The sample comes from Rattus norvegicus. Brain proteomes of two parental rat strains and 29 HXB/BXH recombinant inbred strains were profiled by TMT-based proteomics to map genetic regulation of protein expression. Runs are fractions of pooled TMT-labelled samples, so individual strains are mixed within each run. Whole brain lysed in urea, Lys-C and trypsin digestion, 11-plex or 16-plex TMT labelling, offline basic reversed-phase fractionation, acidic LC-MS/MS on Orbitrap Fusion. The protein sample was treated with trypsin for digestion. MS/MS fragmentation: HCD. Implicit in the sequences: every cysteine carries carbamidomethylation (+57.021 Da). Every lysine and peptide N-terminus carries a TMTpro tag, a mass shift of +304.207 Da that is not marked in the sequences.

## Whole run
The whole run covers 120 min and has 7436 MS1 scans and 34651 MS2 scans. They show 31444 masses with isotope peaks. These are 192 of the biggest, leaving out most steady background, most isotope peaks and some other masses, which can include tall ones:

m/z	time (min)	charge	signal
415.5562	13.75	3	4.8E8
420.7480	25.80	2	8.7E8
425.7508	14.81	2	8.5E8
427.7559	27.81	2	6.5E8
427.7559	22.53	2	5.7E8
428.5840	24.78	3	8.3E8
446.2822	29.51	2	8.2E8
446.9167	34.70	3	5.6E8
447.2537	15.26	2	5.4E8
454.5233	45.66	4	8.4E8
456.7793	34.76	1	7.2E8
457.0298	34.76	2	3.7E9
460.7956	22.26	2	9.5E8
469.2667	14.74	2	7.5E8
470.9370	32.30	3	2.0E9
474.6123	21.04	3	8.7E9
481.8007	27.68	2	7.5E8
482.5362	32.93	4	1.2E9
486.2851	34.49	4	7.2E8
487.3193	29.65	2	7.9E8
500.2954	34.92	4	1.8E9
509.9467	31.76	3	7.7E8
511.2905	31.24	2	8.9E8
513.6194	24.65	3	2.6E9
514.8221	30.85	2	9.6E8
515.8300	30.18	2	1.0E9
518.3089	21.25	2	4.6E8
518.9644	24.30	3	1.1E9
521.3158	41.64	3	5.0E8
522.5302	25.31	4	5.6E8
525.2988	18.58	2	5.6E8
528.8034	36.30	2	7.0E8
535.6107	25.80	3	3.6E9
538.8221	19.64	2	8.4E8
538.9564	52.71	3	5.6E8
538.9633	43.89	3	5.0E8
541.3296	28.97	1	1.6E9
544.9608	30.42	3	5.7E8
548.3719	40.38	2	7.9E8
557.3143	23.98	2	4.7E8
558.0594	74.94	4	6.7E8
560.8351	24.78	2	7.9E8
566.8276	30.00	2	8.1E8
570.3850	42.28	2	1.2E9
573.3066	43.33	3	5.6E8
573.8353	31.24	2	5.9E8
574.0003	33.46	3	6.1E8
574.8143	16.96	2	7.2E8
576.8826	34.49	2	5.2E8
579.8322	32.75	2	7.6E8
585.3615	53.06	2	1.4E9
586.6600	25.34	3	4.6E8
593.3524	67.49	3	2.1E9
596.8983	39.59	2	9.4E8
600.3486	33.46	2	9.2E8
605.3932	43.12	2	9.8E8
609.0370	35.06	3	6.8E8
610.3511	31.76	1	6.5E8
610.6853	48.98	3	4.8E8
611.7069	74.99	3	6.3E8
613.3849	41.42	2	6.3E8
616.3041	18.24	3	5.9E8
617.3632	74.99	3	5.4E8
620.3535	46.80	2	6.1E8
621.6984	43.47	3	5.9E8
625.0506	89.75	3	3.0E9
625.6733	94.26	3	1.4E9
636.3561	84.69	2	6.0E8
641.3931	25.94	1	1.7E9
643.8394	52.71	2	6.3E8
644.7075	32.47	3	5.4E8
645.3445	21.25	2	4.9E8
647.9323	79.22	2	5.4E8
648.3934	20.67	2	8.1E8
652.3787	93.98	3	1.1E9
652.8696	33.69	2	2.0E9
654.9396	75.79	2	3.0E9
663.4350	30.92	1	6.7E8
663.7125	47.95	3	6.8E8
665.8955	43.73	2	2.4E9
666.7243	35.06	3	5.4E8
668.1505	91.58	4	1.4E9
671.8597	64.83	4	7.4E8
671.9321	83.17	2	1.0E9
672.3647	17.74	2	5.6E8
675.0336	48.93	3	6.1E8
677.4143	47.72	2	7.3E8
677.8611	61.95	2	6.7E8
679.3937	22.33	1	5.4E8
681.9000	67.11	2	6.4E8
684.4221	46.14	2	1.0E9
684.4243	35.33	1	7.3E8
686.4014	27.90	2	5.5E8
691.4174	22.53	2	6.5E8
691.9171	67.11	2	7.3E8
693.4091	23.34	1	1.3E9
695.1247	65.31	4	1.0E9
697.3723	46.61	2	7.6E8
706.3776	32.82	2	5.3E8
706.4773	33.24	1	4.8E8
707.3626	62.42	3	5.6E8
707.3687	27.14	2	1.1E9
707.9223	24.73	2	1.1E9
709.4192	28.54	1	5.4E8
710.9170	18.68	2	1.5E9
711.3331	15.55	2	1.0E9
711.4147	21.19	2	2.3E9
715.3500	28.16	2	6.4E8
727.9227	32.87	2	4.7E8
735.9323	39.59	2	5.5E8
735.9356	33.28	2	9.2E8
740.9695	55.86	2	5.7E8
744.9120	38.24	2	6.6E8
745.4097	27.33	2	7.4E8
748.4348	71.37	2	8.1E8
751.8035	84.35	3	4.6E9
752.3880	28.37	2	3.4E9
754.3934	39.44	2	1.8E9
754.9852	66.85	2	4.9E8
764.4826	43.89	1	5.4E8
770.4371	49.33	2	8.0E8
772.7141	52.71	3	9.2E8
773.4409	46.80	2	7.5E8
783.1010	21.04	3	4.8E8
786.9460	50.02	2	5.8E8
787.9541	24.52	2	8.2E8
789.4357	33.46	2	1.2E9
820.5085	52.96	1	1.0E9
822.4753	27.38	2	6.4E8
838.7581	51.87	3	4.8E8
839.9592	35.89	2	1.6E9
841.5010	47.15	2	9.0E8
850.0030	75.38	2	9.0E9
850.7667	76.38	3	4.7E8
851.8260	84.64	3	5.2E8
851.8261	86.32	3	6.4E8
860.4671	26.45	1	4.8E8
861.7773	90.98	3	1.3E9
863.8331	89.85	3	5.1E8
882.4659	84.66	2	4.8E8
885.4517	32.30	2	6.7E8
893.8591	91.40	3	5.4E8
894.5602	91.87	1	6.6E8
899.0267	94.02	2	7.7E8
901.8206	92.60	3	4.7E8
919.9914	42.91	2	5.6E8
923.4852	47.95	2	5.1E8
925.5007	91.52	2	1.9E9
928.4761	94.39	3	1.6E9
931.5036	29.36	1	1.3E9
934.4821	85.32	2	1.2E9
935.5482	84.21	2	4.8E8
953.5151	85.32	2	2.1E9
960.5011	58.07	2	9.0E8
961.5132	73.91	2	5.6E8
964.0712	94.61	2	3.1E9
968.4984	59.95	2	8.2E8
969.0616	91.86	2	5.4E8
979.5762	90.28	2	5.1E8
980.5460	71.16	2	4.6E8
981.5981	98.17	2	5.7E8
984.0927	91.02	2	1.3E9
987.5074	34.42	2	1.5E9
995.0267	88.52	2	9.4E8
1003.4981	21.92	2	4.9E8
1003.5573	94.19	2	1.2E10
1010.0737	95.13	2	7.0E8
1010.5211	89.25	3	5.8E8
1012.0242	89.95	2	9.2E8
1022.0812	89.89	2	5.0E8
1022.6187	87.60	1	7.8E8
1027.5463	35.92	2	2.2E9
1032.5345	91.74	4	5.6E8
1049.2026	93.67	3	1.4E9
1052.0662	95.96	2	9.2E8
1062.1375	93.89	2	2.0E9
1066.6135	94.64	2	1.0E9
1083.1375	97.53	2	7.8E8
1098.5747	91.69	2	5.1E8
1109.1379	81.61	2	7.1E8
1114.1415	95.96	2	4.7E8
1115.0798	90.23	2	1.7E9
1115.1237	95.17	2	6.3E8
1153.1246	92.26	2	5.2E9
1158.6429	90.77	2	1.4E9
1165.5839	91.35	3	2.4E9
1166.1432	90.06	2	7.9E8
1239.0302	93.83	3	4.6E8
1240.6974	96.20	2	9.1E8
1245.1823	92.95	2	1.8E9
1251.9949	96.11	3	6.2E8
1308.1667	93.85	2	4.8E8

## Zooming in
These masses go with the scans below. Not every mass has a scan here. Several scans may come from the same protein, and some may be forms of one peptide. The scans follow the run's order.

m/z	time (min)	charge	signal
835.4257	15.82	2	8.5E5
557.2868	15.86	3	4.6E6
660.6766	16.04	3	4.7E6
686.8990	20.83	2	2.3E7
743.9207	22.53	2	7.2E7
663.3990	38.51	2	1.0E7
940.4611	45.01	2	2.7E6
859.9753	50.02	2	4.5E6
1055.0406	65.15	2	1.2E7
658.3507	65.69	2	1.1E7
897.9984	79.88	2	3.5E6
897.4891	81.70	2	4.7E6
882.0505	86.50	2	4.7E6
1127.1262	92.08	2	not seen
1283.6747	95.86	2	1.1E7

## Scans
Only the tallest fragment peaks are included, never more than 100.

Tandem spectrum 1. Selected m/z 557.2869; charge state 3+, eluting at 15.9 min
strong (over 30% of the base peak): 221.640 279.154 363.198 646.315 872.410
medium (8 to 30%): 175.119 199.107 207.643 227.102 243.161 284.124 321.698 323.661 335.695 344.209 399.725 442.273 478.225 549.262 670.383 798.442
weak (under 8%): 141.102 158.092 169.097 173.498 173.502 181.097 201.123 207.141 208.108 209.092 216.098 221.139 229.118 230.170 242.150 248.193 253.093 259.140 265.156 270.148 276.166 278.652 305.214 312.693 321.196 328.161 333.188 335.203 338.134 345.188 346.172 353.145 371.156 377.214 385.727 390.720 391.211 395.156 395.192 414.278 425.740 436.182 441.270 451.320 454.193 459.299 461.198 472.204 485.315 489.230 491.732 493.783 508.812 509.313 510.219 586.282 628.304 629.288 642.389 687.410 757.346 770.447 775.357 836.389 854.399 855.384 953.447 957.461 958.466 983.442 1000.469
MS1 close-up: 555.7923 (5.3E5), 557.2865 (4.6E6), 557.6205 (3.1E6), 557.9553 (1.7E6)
Annotated peaks:
- y1 +R, 175.119
- y2 +T, 276.166
- y3 +S, 363.198
- y4 +D, 478.225
- y5 +A, 549.262
- y6 +P, 646.315
- y6++, 323.661
- y7 +E, 775.357
- y8 +P, 872.410
- y9 +Q, 1000.469
- b1 +H, 442.273
- b1++, 221.640
- b2++ +D, 279.154
- b3 +L, 670.383
- b3++, 335.695
- b4 +Q, 798.442
- b4++, 399.725
- y1-NH3, 158.092
- y2-NH3, 259.140
- y3-H2O, 345.188
- y3-NH3, 346.172
- y4-NH3, 461.198
- y6-H2O, 628.304
- y6-NH3, 629.288
- y7-H2O, 757.346
- y8-H2O, 854.399
- y8-NH3, 855.384
- y9-NH3, 983.442
- y9-H2O++, 491.732
- b2-H2O++, 270.148
- b4-H2O++, 390.720
- b4-NH3++, 391.211
- a1, 414.278
- a3, 642.389
- a4, 770.447
- internal PA-CO, 141.102
- internal PA, 169.097
- internal PE-CO, 199.107
- internal DL-CO, 201.123
- internal PE-H2O, 209.092
- internal PE, 227.102
- internal DL, 229.118
- internal LQ, 242.150
- internal PAD, 284.124
- internal PADS, 371.156
- internal PEPA, 395.192
- internal PADST, 472.204
- internal PEPAD, 510.219
- cleaved tag, 305.214
Candidate peptides:
1. HDLQPEPADSTR: firm
From: Metal transporter (Cnnm3, D4ACK7)

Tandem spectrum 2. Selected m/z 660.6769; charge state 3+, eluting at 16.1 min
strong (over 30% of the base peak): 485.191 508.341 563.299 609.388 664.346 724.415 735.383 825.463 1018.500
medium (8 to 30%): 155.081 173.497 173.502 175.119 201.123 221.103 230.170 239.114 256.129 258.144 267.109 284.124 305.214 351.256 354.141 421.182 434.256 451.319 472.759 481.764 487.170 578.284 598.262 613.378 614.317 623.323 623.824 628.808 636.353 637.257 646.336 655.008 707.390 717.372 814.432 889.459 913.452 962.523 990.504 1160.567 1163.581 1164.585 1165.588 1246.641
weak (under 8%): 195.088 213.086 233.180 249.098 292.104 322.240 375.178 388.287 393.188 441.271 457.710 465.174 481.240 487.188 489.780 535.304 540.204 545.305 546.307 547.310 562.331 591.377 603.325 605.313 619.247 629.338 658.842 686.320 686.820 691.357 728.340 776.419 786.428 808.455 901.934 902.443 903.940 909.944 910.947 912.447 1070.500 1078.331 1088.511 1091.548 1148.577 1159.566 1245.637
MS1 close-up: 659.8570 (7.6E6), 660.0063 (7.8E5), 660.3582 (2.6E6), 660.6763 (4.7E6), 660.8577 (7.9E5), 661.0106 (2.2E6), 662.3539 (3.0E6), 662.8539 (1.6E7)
Annotated peaks:
- y1 +K, 451.319
- y2 +G, 508.341
- y3 +T, 609.388
- y4 +D, 724.415
- y5 +T, 825.463
- y6 +H, 962.523
- y6++, 481.764
- y8 +GE, 1148.577
- y9 +P, 1245.637
- y9++, 623.323
- y10++ +A, 658.842
- b1 +E, 434.256
- b2 +E, 563.299
- b3 +T, 664.346
- b4 +A, 735.383
- b6 +PG, 889.459
- b7 +E, 1018.500
- b8++ +H, 578.284
- b9++ +T, 628.808
- b10++ +D, 686.320
- y3-H2O, 591.377
- y4-NH3, 707.390
- y6-H2O++, 472.759
- y9-H2O++, 614.317
- b3-H2O, 646.336
- b4-H2O, 717.372
- b5-H2O, 814.432
- a2, 535.304
- a3, 636.353
- p++, 990.504
- internal PG, 155.081
- internal HT-H2O, 221.103
- internal HT, 239.114
- internal EH-H2O, 249.098
- internal EH, 267.109
- internal PGE, 284.124
- internal HTD, 354.141
- internal PGEH, 421.182
- internal PGEHTD, 637.257
- cleaved tag, 305.214
- y9++ iso1, 623.824
- b10++ iso1, 686.820
- y9 iso1, 1246.641
Candidate peptides:
1. EETAPGEHTDTGK: firm
From: RCSD domain containing 1 (Rcsd1, A0A8I5YCC4)

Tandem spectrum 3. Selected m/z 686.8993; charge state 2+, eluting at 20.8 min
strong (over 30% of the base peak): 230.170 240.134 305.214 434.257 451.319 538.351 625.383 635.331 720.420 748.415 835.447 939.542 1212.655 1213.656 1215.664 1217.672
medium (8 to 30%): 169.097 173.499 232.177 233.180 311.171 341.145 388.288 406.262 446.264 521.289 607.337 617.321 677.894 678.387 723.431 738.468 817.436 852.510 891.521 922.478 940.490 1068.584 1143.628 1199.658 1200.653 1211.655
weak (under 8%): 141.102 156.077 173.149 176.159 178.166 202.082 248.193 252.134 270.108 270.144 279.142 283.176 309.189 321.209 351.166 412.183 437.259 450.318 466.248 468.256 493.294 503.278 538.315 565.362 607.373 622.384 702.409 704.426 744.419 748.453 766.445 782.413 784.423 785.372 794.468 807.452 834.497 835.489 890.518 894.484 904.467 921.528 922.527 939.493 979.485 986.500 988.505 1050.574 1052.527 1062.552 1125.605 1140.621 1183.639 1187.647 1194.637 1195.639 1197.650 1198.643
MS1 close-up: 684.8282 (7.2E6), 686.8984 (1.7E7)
Annotated peaks:
- y1 +K, 451.319
- y2 +S, 538.351
- y3 +S, 625.383
- y4 +I, 738.468
- y5 +N, 852.510
- y6 +S, 939.542
- b1 +E, 434.257
- b2 +S, 521.289
- b3 +N, 635.331
- b4 +I, 748.415
- b5 +S, 835.447
- b6 +S, 922.478
- y3-H2O, 607.373
- y5-H2O, 834.497
- y5-NH3, 835.489
- y6-H2O, 921.528
- b2-H2O, 503.278
- b3-H2O, 617.321
- b5-H2O, 817.436
- b6-H2O, 904.467
- a1, 406.262
- a2, 493.294
- a3, 607.337
- a4, 720.420
- a5, 807.452
- a6, 894.484
- p-H2O++, 677.894
- p-NH3++, 678.387
- internal SN, 202.082
- cleaved tag, 305.214
- y6-H2O iso1, 922.527
Candidate peptides:
1. ESNISSK: fair
2. ESNLSSK: speculative
From: Potassium channel tetramerization domain containing 16 (Kctd16, A0ABK0M5I7)

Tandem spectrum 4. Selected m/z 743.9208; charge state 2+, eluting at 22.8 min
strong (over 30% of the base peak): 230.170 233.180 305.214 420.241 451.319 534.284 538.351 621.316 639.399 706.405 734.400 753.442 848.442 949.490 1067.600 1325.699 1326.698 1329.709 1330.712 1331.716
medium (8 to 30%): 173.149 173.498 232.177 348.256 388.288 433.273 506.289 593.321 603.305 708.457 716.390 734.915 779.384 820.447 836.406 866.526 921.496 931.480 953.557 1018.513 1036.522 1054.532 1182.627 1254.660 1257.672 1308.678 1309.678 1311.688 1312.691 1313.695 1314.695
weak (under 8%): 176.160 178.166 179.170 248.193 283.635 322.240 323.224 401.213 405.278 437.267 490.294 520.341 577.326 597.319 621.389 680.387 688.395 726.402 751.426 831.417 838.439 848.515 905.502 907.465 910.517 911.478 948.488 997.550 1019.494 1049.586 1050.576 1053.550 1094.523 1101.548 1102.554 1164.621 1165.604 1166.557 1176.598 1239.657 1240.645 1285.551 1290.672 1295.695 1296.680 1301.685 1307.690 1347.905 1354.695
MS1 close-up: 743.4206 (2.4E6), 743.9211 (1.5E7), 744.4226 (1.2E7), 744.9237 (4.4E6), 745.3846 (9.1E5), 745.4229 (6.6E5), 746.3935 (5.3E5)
Annotated peaks:
- y1 +K, 451.319
- y2 +S, 538.351
- y3 +T, 639.399
- y4 +N, 753.442
- y5 +I, 866.526
- y6 +S, 953.557
- y7 +N, 1067.600
- b1 +D, 420.241
- b2 +N, 534.284
- b3 +S, 621.316
- b4 +I, 734.400
- b5 +N, 848.442
- b6 +T, 949.490
- b7 +S, 1036.522
- y2-H2O, 520.341
- y3-H2O, 621.389
- y5-H2O, 848.515
- y7-H2O, 1049.586
- y7-NH3, 1050.576
- b3-H2O, 603.305
- b4-H2O, 716.390
- b5-NH3, 831.417
- b6-H2O, 931.480
- b7-H2O, 1018.513
- b7-NH3, 1019.494
- a2, 506.289
- a3, 593.321
- a4, 706.405
- a5, 820.447
- a6, 921.496
- p-H2O++, 734.915
- cleaved tag, 305.214
Candidate peptides:
1. DNSINTSK: firm
From: Versican core protein (Fragments) (Vcan, Q9ERB4)

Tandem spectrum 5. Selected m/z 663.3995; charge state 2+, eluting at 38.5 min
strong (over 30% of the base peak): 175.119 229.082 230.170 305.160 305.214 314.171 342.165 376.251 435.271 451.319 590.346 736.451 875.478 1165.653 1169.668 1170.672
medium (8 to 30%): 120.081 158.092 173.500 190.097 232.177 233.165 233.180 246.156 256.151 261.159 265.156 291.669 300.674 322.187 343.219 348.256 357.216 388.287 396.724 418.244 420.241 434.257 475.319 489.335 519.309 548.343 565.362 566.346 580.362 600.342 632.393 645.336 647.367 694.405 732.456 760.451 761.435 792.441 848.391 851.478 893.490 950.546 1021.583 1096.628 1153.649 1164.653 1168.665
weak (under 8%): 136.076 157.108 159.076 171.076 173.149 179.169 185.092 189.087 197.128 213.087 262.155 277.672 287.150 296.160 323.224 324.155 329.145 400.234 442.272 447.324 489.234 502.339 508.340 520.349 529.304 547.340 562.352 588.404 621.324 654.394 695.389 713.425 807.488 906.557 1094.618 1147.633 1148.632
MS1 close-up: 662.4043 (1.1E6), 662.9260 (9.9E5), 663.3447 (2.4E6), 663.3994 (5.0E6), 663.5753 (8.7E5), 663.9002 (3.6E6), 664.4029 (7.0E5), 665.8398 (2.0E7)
Annotated peaks:
- y1 +K, 451.319
- y2 +D, 566.346
- y4 +GL, 736.451
- y5 +D, 851.478
- y6 +V, 950.546
- b1 +A, 376.251
- b2 +V, 475.319
- b3 +D, 590.346
- b4 +G, 647.367
- b5 +L, 760.451
- b6 +D, 875.478
- a1, 348.256
- a2, 447.324
- a3, 562.352
- a5, 732.456
- p-H2O++, 654.394
- cleaved tag, 305.214
Candidate peptides:
1. AVDGLDK: firm
From: Phosphatase and actin regulator (Phactr2, A0A8I6AF00)

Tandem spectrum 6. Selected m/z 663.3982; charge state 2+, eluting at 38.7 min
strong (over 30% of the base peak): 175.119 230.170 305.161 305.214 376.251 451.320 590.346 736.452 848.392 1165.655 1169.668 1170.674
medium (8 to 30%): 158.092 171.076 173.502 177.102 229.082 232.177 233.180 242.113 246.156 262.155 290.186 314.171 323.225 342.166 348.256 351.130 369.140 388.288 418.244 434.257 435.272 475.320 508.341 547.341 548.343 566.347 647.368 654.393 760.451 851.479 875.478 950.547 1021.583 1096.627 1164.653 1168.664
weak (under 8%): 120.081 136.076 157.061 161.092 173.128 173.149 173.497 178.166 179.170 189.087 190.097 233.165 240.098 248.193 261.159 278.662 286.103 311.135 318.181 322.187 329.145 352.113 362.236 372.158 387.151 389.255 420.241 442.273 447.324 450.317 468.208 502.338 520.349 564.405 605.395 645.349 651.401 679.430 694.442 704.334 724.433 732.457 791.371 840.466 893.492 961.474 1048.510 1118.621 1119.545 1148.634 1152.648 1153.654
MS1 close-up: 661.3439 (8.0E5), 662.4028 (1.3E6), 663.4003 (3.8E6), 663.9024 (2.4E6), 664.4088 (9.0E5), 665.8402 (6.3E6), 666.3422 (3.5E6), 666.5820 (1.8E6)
The same precursor as scan 5 and at about the same time. Shared peaks include that scan's b4, b5, b6, y1, y2, y4, y5 and y6.
Annotated peaks:
- y1 +K, 451.320
- y2 +D, 566.347
- y3 +L, 679.430
- y4 +G, 736.452
- y5 +D, 851.479
- y6 +V, 950.547
- b1 +A, 376.251
- b2 +V, 475.320
- b3 +D, 590.346
- b4 +G, 647.368
- b5 +L, 760.451
- b6 +D, 875.478
- a1, 348.256
- a2, 447.324
- a5, 732.457
- p-H2O++, 654.393
- cleaved tag, 305.214
Candidate peptides:
1. AVDGLDK: firm
From: Phosphatase and actin regulator (Phactr2, A0A8I6AF00)

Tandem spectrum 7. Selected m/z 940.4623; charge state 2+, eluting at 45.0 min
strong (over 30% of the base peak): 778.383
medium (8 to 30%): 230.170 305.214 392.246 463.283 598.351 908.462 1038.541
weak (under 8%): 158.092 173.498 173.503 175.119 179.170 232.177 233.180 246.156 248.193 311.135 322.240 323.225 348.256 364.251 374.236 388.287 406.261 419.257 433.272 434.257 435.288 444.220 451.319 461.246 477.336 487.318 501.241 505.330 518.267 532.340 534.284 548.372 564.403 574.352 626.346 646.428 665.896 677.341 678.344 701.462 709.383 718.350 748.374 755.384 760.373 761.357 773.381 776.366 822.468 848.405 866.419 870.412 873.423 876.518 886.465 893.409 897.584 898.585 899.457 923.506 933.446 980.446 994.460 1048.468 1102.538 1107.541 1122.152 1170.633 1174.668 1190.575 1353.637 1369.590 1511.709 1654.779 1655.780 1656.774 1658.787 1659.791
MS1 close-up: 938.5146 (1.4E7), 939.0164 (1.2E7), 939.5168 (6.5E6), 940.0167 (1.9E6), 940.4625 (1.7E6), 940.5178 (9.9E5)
Annotated peaks:
- y1 +R, 175.119
- y2 +A, 246.156
- y4 +SQ, 461.246
- y5 +G, 518.267
- y7 +PY, 778.383
- y8 +D, 893.409
- y9 +T, 994.460
- y10 +L, 1107.541
- b1 +S, 392.246
- b2 +A, 463.283
- b3 +Y, 626.346
- b4 +M[+15.9949], 773.381
- b5 +L, 886.465
- b7 +TD, 1102.538
- y1-NH3, 158.092
- y4-NH3, 444.220
- y5-NH3, 501.241
- y7-H2O, 760.373
- y7-NH3, 761.357
- y11-CH4SO, 1190.575
- y12-CH4SO, 1353.637
- b4-CH4SO, 709.383
- b5-CH4SO, 822.468
- b7-CH4SO, 1038.541
- a1, 364.251
- a2, 435.288
- a3, 598.351
- p-CH4SO++, 908.462
- cleaved tag, 305.214
Candidate peptides:
1. SAYM[+15.9949]LTDPYGSQAR: firm
From: Proline-rich transmembrane protein 3 (Prrt3, D3ZWQ0)

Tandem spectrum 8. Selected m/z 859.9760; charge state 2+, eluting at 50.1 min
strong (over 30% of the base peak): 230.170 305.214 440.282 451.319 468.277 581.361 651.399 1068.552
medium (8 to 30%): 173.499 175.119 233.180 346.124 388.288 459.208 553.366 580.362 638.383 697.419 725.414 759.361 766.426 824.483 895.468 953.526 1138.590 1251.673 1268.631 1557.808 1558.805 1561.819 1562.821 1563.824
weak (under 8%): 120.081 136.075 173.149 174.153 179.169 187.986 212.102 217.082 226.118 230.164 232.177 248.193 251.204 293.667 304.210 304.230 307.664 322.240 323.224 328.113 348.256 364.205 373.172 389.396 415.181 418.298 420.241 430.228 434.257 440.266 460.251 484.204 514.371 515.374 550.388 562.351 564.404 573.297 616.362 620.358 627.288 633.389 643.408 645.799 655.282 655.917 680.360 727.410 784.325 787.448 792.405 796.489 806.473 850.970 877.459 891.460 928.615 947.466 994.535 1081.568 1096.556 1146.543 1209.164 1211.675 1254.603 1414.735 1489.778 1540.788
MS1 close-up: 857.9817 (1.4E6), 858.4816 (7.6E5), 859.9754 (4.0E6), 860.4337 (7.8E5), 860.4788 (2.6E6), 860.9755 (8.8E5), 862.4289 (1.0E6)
Annotated peaks:
- y1 +K, 451.319
- y2 +E, 580.362
- y3 +A, 651.399
- y4 +D, 766.426
- y5 +E, 895.468
- y6 +V, 994.535
- y7 +S, 1081.568
- y8 +G, 1138.590
- y9 +I, 1251.673
- b1 +Y, 468.277
- b2 +I, 581.361
- b3 +G, 638.383
- b4 +S, 725.414
- b5 +V, 824.483
- b6 +E, 953.526
- b7 +D, 1068.552
- b9 +AE, 1268.631
- y2-H2O, 562.351
- y3-H2O, 633.389
- y5-H2O, 877.459
- b5-H2O, 806.473
- a1, 440.282
- a2, 553.366
- a4, 697.419
- a5, 796.489
- p-H2O++, 850.970
- internal GSVE, 373.172
- internal VEDA, 415.181
- immonium Y, 136.075
- cleaved tag, 305.214
Candidate peptides:
1. YIGSVEDAEK: firm
From: Pre-mRNA-processing factor 17 (Cdc40, B2RYC1)

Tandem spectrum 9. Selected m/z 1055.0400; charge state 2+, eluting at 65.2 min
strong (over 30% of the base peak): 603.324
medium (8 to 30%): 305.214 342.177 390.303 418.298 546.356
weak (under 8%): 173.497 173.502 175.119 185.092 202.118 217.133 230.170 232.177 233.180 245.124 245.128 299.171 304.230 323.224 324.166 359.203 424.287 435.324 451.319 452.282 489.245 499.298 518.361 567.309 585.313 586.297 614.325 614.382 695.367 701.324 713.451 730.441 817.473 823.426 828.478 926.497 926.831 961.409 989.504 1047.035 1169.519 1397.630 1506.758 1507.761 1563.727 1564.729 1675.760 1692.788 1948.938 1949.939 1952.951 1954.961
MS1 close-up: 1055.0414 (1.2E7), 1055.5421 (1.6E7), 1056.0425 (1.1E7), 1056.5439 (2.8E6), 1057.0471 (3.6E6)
Annotated peaks:
- y1 +R, 175.119
- y3 +PS, 359.203
- y5 +PF, 603.324
- y9, 989.504
- y15, 1563.727
- b1 +L, 418.298
- b2 +Q, 546.356
- b4 +PS, 730.441
- b5 +S, 817.473
- b12, 1506.758
- y2-NH3, 245.124
- y3-NH3, 342.177
- y4-NH3, 489.245
- y5-H2O, 585.313
- y5-NH3, 586.297
- y6-NH3, 701.324
- a1, 390.303
- a2, 518.361
- internal PS, 185.092
- internal PF-CO, 217.133
- internal PF, 245.128
- cleaved tag, 305.214
Candidate peptides:
1. LQPSSSSETGLDPFPSR: firm
From: Ataxin 2-like (Atxn2l, A0A0G2JYE0)

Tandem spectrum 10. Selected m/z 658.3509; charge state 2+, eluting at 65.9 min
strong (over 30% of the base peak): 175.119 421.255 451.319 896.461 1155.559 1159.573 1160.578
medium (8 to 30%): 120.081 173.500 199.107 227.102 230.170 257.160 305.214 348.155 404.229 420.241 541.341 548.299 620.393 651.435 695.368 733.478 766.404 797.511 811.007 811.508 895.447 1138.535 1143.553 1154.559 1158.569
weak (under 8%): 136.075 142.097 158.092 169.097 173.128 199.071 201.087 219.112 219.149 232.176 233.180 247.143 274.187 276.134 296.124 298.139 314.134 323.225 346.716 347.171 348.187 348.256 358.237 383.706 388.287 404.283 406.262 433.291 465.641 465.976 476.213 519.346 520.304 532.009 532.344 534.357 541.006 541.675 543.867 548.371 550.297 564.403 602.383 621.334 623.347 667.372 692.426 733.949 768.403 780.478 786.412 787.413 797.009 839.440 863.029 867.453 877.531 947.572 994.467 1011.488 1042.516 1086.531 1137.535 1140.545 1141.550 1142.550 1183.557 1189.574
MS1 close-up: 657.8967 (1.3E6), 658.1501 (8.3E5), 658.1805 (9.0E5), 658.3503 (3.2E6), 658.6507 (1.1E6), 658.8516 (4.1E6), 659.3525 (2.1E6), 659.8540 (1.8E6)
Annotated peaks:
- y1 +R, 175.119
- y2 +V, 274.187
- y3 +F, 421.255
- y4 +E, 550.297
- y5 +A, 621.334
- y6 +F, 768.403
- y7 +A, 839.440
- y8 +G, 896.461
- b1 +D, 420.241
- b3 +GA, 548.299
- b4 +F, 695.368
- b5 +A, 766.404
- b6 +E, 895.447
- b7 +F, 1042.516
- y1-NH3, 158.092
- y2-NH3, 257.160
- y3-NH3, 404.229
- a3, 520.304
- a4, 667.372
- a6, 867.453
- internal GAF, 276.134
- internal GAFA, 347.171
- internal FAE, 348.155
- immonium F, 120.081
- cleaved tag, 305.214
Candidate peptides:
1. DGAFAEFVR: firm
From: Multidrug resistance-associated protein 1 (Abcc1, Q8CG09)

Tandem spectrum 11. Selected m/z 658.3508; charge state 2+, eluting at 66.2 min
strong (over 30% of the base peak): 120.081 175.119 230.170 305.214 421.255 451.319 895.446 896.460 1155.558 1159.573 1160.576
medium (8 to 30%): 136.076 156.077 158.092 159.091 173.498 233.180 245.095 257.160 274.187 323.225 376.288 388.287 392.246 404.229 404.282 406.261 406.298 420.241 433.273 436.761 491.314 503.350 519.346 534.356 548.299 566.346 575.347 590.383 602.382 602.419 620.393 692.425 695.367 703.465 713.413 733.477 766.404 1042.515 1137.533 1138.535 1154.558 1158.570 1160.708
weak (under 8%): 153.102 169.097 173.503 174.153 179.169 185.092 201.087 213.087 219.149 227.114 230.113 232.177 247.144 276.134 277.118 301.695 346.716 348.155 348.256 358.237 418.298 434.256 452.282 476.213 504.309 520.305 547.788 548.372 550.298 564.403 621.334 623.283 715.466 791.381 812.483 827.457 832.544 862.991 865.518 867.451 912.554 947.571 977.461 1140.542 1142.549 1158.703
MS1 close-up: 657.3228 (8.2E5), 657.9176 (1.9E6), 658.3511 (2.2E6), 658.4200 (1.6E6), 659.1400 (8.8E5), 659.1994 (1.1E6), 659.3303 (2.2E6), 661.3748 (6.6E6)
Same precursor as scan 10 and at about the same time. The peaks in common include scan 10's b6, b7, y1, y2, y3, y4, y5 and y8.
Annotated peaks:
- y1 +R, 175.119
- y2 +V, 274.187
- y3 +F, 421.255
- y4 +E, 550.298
- y5 +A, 621.334
- y8 +GAF, 896.460
- b1 +D, 420.241
- b3 +GA, 548.299
- b4 +F, 695.367
- b5 +A, 766.404
- b6 +E, 895.446
- b7 +F, 1042.515
- y1-NH3, 158.092
- y2-NH3, 257.160
- y3-NH3, 404.229
- a1, 392.246
- a3, 520.305
- a6, 867.451
- internal GAF, 276.134
- internal FAE, 348.155
- immonium F, 120.081
- cleaved tag, 305.214
Candidate peptides:
1. DGAFAEFVR: firm
From: Multidrug resistance-associated protein 1 (Abcc1, Q8CG09)

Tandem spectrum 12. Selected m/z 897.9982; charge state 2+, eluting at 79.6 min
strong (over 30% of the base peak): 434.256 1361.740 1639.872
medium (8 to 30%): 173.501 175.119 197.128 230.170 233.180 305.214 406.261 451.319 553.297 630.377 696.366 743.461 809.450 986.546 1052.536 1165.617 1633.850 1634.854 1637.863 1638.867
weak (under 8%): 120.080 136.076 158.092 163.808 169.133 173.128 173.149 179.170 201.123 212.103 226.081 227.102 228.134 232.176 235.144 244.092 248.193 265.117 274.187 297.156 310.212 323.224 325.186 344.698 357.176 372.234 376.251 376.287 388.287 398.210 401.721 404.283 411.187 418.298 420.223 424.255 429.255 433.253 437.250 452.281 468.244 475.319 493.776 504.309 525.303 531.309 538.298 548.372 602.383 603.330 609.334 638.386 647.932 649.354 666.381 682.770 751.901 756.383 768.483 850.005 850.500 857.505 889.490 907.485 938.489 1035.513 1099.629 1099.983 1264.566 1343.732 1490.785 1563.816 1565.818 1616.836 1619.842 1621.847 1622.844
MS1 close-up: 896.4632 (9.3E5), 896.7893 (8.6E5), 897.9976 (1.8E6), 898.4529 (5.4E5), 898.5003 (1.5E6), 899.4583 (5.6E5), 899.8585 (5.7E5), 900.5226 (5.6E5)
Annotated peaks:
- y1 +R, 175.119
- y2 +V, 274.187
- y3 +Y, 437.250
- y4 +T, 538.298
- y5 +A, 609.334
- y6 +S, 696.366
- y7 +I, 809.450
- y8 +E, 938.489
- y9 +N, 1052.536
- y10 +L, 1165.617
- y12 +PV, 1361.740
- b1 +E, 434.256
- b2 +P, 531.309
- b3 +V, 630.377
- b4 +L, 743.461
- b5 +N, 857.505
- b6 +E, 986.546
- b7 +I, 1099.629
- y1-NH3, 158.092
- y3-NH3, 420.223
- y9-NH3, 1035.513
- y12-H2O, 1343.732
- a1, 406.261
- a3, 602.383
- p-NH3++, 889.490
- internal PV-CO, 169.133
- internal IS-CO, 173.128
- internal PV, 197.128
- internal IS, 201.123
- internal NE-H2O, 226.081
- internal LN, 228.134
- internal NE, 244.092
- internal TY, 265.117
- internal PVL, 310.212
- internal LNE, 357.176
- internal PVLN, 424.255
- internal PVLNE, 553.297
- internal PVLNEI, 666.381
- immonium Y, 136.076
- cleaved tag, 305.214
Candidate peptides:
1. EPVLNEISATYVR: firm
From: Nicotinamide-nucleotide adenylyltransferase (Nmnat3, F7F588)

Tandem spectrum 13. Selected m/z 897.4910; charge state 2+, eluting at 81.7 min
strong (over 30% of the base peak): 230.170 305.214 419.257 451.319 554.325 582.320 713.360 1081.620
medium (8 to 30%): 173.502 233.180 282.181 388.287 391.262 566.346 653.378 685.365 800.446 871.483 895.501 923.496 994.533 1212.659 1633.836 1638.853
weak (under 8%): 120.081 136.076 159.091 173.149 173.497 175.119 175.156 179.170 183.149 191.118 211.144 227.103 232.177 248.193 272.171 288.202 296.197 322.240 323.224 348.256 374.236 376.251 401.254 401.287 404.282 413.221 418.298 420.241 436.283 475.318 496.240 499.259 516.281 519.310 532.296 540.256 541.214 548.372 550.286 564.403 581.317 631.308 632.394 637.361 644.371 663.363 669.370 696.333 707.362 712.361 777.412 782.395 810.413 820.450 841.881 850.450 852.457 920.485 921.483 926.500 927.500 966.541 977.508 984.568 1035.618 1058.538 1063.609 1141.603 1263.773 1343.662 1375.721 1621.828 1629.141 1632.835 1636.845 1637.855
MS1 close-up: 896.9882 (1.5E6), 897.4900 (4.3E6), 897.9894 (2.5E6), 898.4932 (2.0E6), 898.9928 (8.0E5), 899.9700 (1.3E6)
Annotated peaks:
- y1 +K, 451.319
- y2 +D, 566.346
- y3 +S, 653.378
- y4 +F, 800.446
- y5 +A, 871.483
- y6 +L, 984.568
- y7 +P, 1081.620
- y8 +M, 1212.659
- y9 +Y, 1375.721
- b1 +N, 419.257
- b2 +Y, 582.320
- b3 +M, 713.360
- b4 +P, 810.413
- b5 +L, 923.496
- b6 +A, 994.533
- b7 +F, 1141.603
- b9 +SD, 1343.662
- y7-H2O, 1063.609
- b3-NH3, 696.333
- b6-NH3, 977.508
- a1, 391.262
- a2, 554.325
- a3, 685.365
- a5, 895.501
- a6, 966.541
- internal PL-CO, 183.149
- internal PL, 211.144
- internal PLA, 282.181
- internal MPLA, 413.221
- internal PLAFS, 516.281
- internal PLAFSD, 631.308
- immonium F, 120.081
- immonium Y, 136.076
- cleaved tag, 305.214
Candidate peptides:
1. NYMPLAFSDK: firm
From: Isoform 2 of Dynactin subunit 4 (Dctn4, Q9QUR2-2) (or a close relative)

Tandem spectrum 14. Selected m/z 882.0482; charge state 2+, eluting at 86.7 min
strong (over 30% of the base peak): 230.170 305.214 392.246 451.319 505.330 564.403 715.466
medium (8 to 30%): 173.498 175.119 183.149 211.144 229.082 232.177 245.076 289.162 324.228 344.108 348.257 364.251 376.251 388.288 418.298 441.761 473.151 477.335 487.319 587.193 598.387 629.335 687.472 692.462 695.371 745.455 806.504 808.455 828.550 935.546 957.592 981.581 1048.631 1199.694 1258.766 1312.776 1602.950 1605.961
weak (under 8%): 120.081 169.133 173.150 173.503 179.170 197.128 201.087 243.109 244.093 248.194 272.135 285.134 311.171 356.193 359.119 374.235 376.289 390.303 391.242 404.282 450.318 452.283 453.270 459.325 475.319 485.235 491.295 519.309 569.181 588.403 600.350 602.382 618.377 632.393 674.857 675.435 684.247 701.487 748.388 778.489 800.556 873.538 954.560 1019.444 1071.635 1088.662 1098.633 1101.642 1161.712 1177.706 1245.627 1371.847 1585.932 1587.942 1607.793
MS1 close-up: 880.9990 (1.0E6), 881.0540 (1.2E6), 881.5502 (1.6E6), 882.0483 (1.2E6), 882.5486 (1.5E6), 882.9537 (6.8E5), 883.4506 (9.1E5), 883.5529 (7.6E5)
Annotated peaks:
- y1 +K, 451.319
- y2 +I, 564.403
- y3 +Q, 692.462
- y4 +N, 806.504
- y5 +E, 935.546
- y6 +L, 1048.631
- y7 +L, 1161.712
- y8 +P, 1258.766
- y9 +L, 1371.847
- b1 +S, 392.246
- b2 +L, 505.330
- b3 +P, 602.382
- b4 +L, 715.466
- b5 +L, 828.550
- b6 +E, 957.592
- b7 +N, 1071.635
- b8 +Q, 1199.694
- b9 +I, 1312.776
- y3-NH3, 675.435
- b2-H2O, 487.319
- a1, 364.251
- a2, 477.335
- a4, 687.472
- a5, 800.556
- p-NH3++, 873.538
- internal LP-CO, 183.149
- internal LP, 211.144
- internal NQ, 243.109
- internal EN, 244.093
- internal LPL, 324.228
- internal NQI, 356.193
- internal PLLE, 453.270
- internal LENQ, 485.235
- internal PLLENQ, 695.371
- cleaved tag, 305.214
Candidate peptides:
1. SLPLLENQIK: firm
From: Interferon-induced GTP-binding protein Mx2 (Mx2, P18589) (or a close relative)

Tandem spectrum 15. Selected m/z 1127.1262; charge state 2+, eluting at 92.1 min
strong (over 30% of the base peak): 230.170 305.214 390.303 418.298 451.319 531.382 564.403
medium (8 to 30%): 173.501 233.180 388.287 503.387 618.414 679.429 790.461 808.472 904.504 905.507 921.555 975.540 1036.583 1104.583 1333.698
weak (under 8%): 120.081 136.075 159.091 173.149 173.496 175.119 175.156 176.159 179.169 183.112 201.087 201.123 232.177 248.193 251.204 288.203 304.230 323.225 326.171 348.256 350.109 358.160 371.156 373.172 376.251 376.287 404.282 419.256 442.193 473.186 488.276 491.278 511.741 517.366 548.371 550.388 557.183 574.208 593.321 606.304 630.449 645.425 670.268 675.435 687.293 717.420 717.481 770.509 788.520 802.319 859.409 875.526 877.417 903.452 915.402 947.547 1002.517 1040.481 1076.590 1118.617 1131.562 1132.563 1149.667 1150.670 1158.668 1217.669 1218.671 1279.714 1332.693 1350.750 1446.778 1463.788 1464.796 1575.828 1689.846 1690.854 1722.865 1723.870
Annotated peaks:
- y1 +K, 451.319
- y2 +L, 564.403
- y3 +D, 679.429
- y4 +E, 808.472
- y5 +L, 921.555
- y6 +D, 1036.583
- y7 +I, 1149.667
- y10 +NAE, 1463.788
- y13 +SGD, 1722.865
- b1 +L, 418.298
- b2 +I, 531.382
- b3 +S, 618.414
- b4 +G, 675.435
- b5 +D, 790.461
- b6 +N, 904.504
- b7 +A, 975.540
- b8 +E, 1104.583
- b9 +I, 1217.669
- b10 +D, 1332.693
- b13 +LED, 1689.846
- a1, 390.303
- a2, 503.387
- a7, 947.547
- a8, 1076.590
- p-NH3++, 1118.617
- internal IS-H2O, 183.112
- internal AE, 201.087
- internal IS, 201.123
- internal EID, 358.160
- internal ISGD, 373.172
- internal DLED, 473.186
- cleaved tag, 305.214
- b6 iso1, 905.507
- y7 iso1, 1150.670
- b9 iso1, 1218.671
- y10 iso1, 1464.796
- b13 iso1, 1690.854
- y13 iso1, 1723.870
Candidate peptides:
1. LISGDNAEIDLEDLK: firm
From: Ubiquitin-protein ligase E3B (Ube3b, A6J202)

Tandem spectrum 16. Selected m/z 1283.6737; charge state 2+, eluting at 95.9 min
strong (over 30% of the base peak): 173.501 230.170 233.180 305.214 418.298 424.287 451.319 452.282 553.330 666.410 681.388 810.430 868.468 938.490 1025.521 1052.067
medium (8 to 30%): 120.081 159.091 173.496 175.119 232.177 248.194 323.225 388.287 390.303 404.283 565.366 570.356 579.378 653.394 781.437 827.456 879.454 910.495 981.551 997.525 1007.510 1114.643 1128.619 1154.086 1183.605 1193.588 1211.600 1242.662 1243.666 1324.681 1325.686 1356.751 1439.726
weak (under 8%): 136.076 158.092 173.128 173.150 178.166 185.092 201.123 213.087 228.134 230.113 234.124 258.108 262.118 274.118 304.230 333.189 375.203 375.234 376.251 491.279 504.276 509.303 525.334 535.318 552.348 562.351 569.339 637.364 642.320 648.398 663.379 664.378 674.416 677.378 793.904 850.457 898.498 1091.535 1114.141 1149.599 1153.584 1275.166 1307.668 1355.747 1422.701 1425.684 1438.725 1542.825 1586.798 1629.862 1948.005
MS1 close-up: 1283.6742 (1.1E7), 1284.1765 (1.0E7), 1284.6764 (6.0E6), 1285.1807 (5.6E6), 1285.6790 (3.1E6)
Annotated peaks:
- y1 +K, 451.319
- y2 +Q, 579.378
- y3 +S, 666.410
- y4 +D, 781.437
- y5 +S, 868.468
- y6 +I, 981.551
- y7 +F, 1128.619
- y8 +N, 1242.662
- y9 +L, 1355.747
- y14++, 1007.510
- b1 +F, 452.282
- b2 +T, 553.330
- b3 +Q, 681.388
- b4 +E, 810.430
- b5 +Q, 938.490
- b6 +S, 1025.521
- b7 +W, 1211.600
- b8 +L, 1324.681
- b9 +N, 1438.725
- y2-NH3, 562.351
- y3-H2O, 648.398
- y5-H2O, 850.457
- b2-H2O, 535.318
- b3-H2O, 663.379
- b7-H2O, 1193.588
- b8-NH3, 1307.668
- a1, 424.287
- a2, 525.334
- a3, 653.394
- a5, 910.495
- a6, 997.525
- a7, 1183.605
- p-NH3++, 1275.166
- internal IS-CO, 173.128
- internal IS, 201.123
- internal LN, 228.134
- internal TQ, 230.113
- internal NF-CO, 234.124
- internal QE, 258.108
- internal NF, 262.118
- internal SW, 274.118
- internal LNF, 375.203
- immonium F, 120.081
- immonium W, 159.091
- cleaved tag, 305.214
- y8 iso1, 1243.666
- b8 iso1, 1325.686
Candidate peptides:
1. FTQEQSWLNFISDSQK: firm
From: Ectonucleoside triphosphate diphosphohydrolase 1 (Entpd1, P97687)

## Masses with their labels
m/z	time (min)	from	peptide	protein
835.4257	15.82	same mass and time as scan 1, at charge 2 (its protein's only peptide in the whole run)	HDLQPEPADSTR	Cnnm3 (rests on one peptide)
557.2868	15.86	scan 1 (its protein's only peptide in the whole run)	HDLQPEPADSTR	Cnnm3 (rests on one peptide)
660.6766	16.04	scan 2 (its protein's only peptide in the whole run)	EETAPGEHTDTGK	Rcsd1 (rests on one peptide)
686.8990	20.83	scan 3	ESNISSK (I or L uncertain)	Kctd16
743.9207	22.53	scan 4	DNSINTSK	Vcan
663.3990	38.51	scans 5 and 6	AVDGLDK	Phactr2
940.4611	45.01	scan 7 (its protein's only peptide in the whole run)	SAYM[+15.9949]LTDPYGSQAR	Prrt3 (rests on one peptide)
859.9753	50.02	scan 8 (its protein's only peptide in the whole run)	YIGSVEDAEK	Cdc40 (rests on one peptide)
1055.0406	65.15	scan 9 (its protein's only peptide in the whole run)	LQPSSSSETGLDPFPSR	Atxn2l (rests on one peptide)
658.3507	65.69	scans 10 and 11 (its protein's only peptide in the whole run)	DGAFAEFVR	Abcc1 (rests on one peptide)
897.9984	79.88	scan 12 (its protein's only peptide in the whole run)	EPVLNEISATYVR	Nmnat3 (rests on one peptide)
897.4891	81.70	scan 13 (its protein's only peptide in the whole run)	NYMPLAFSDK	Dctn4 (or a close relative) (rests on one peptide)
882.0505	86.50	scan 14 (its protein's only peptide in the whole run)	SLPLLENQIK	Mx2 (or a close relative) (rests on one peptide)
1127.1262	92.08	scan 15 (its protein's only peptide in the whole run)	LISGDNAEIDLEDLK	Ube3b (rests on one peptide)
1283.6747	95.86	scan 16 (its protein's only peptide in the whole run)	FTQEQSWLNFISDSQK	Entpd1 (rests on one peptide)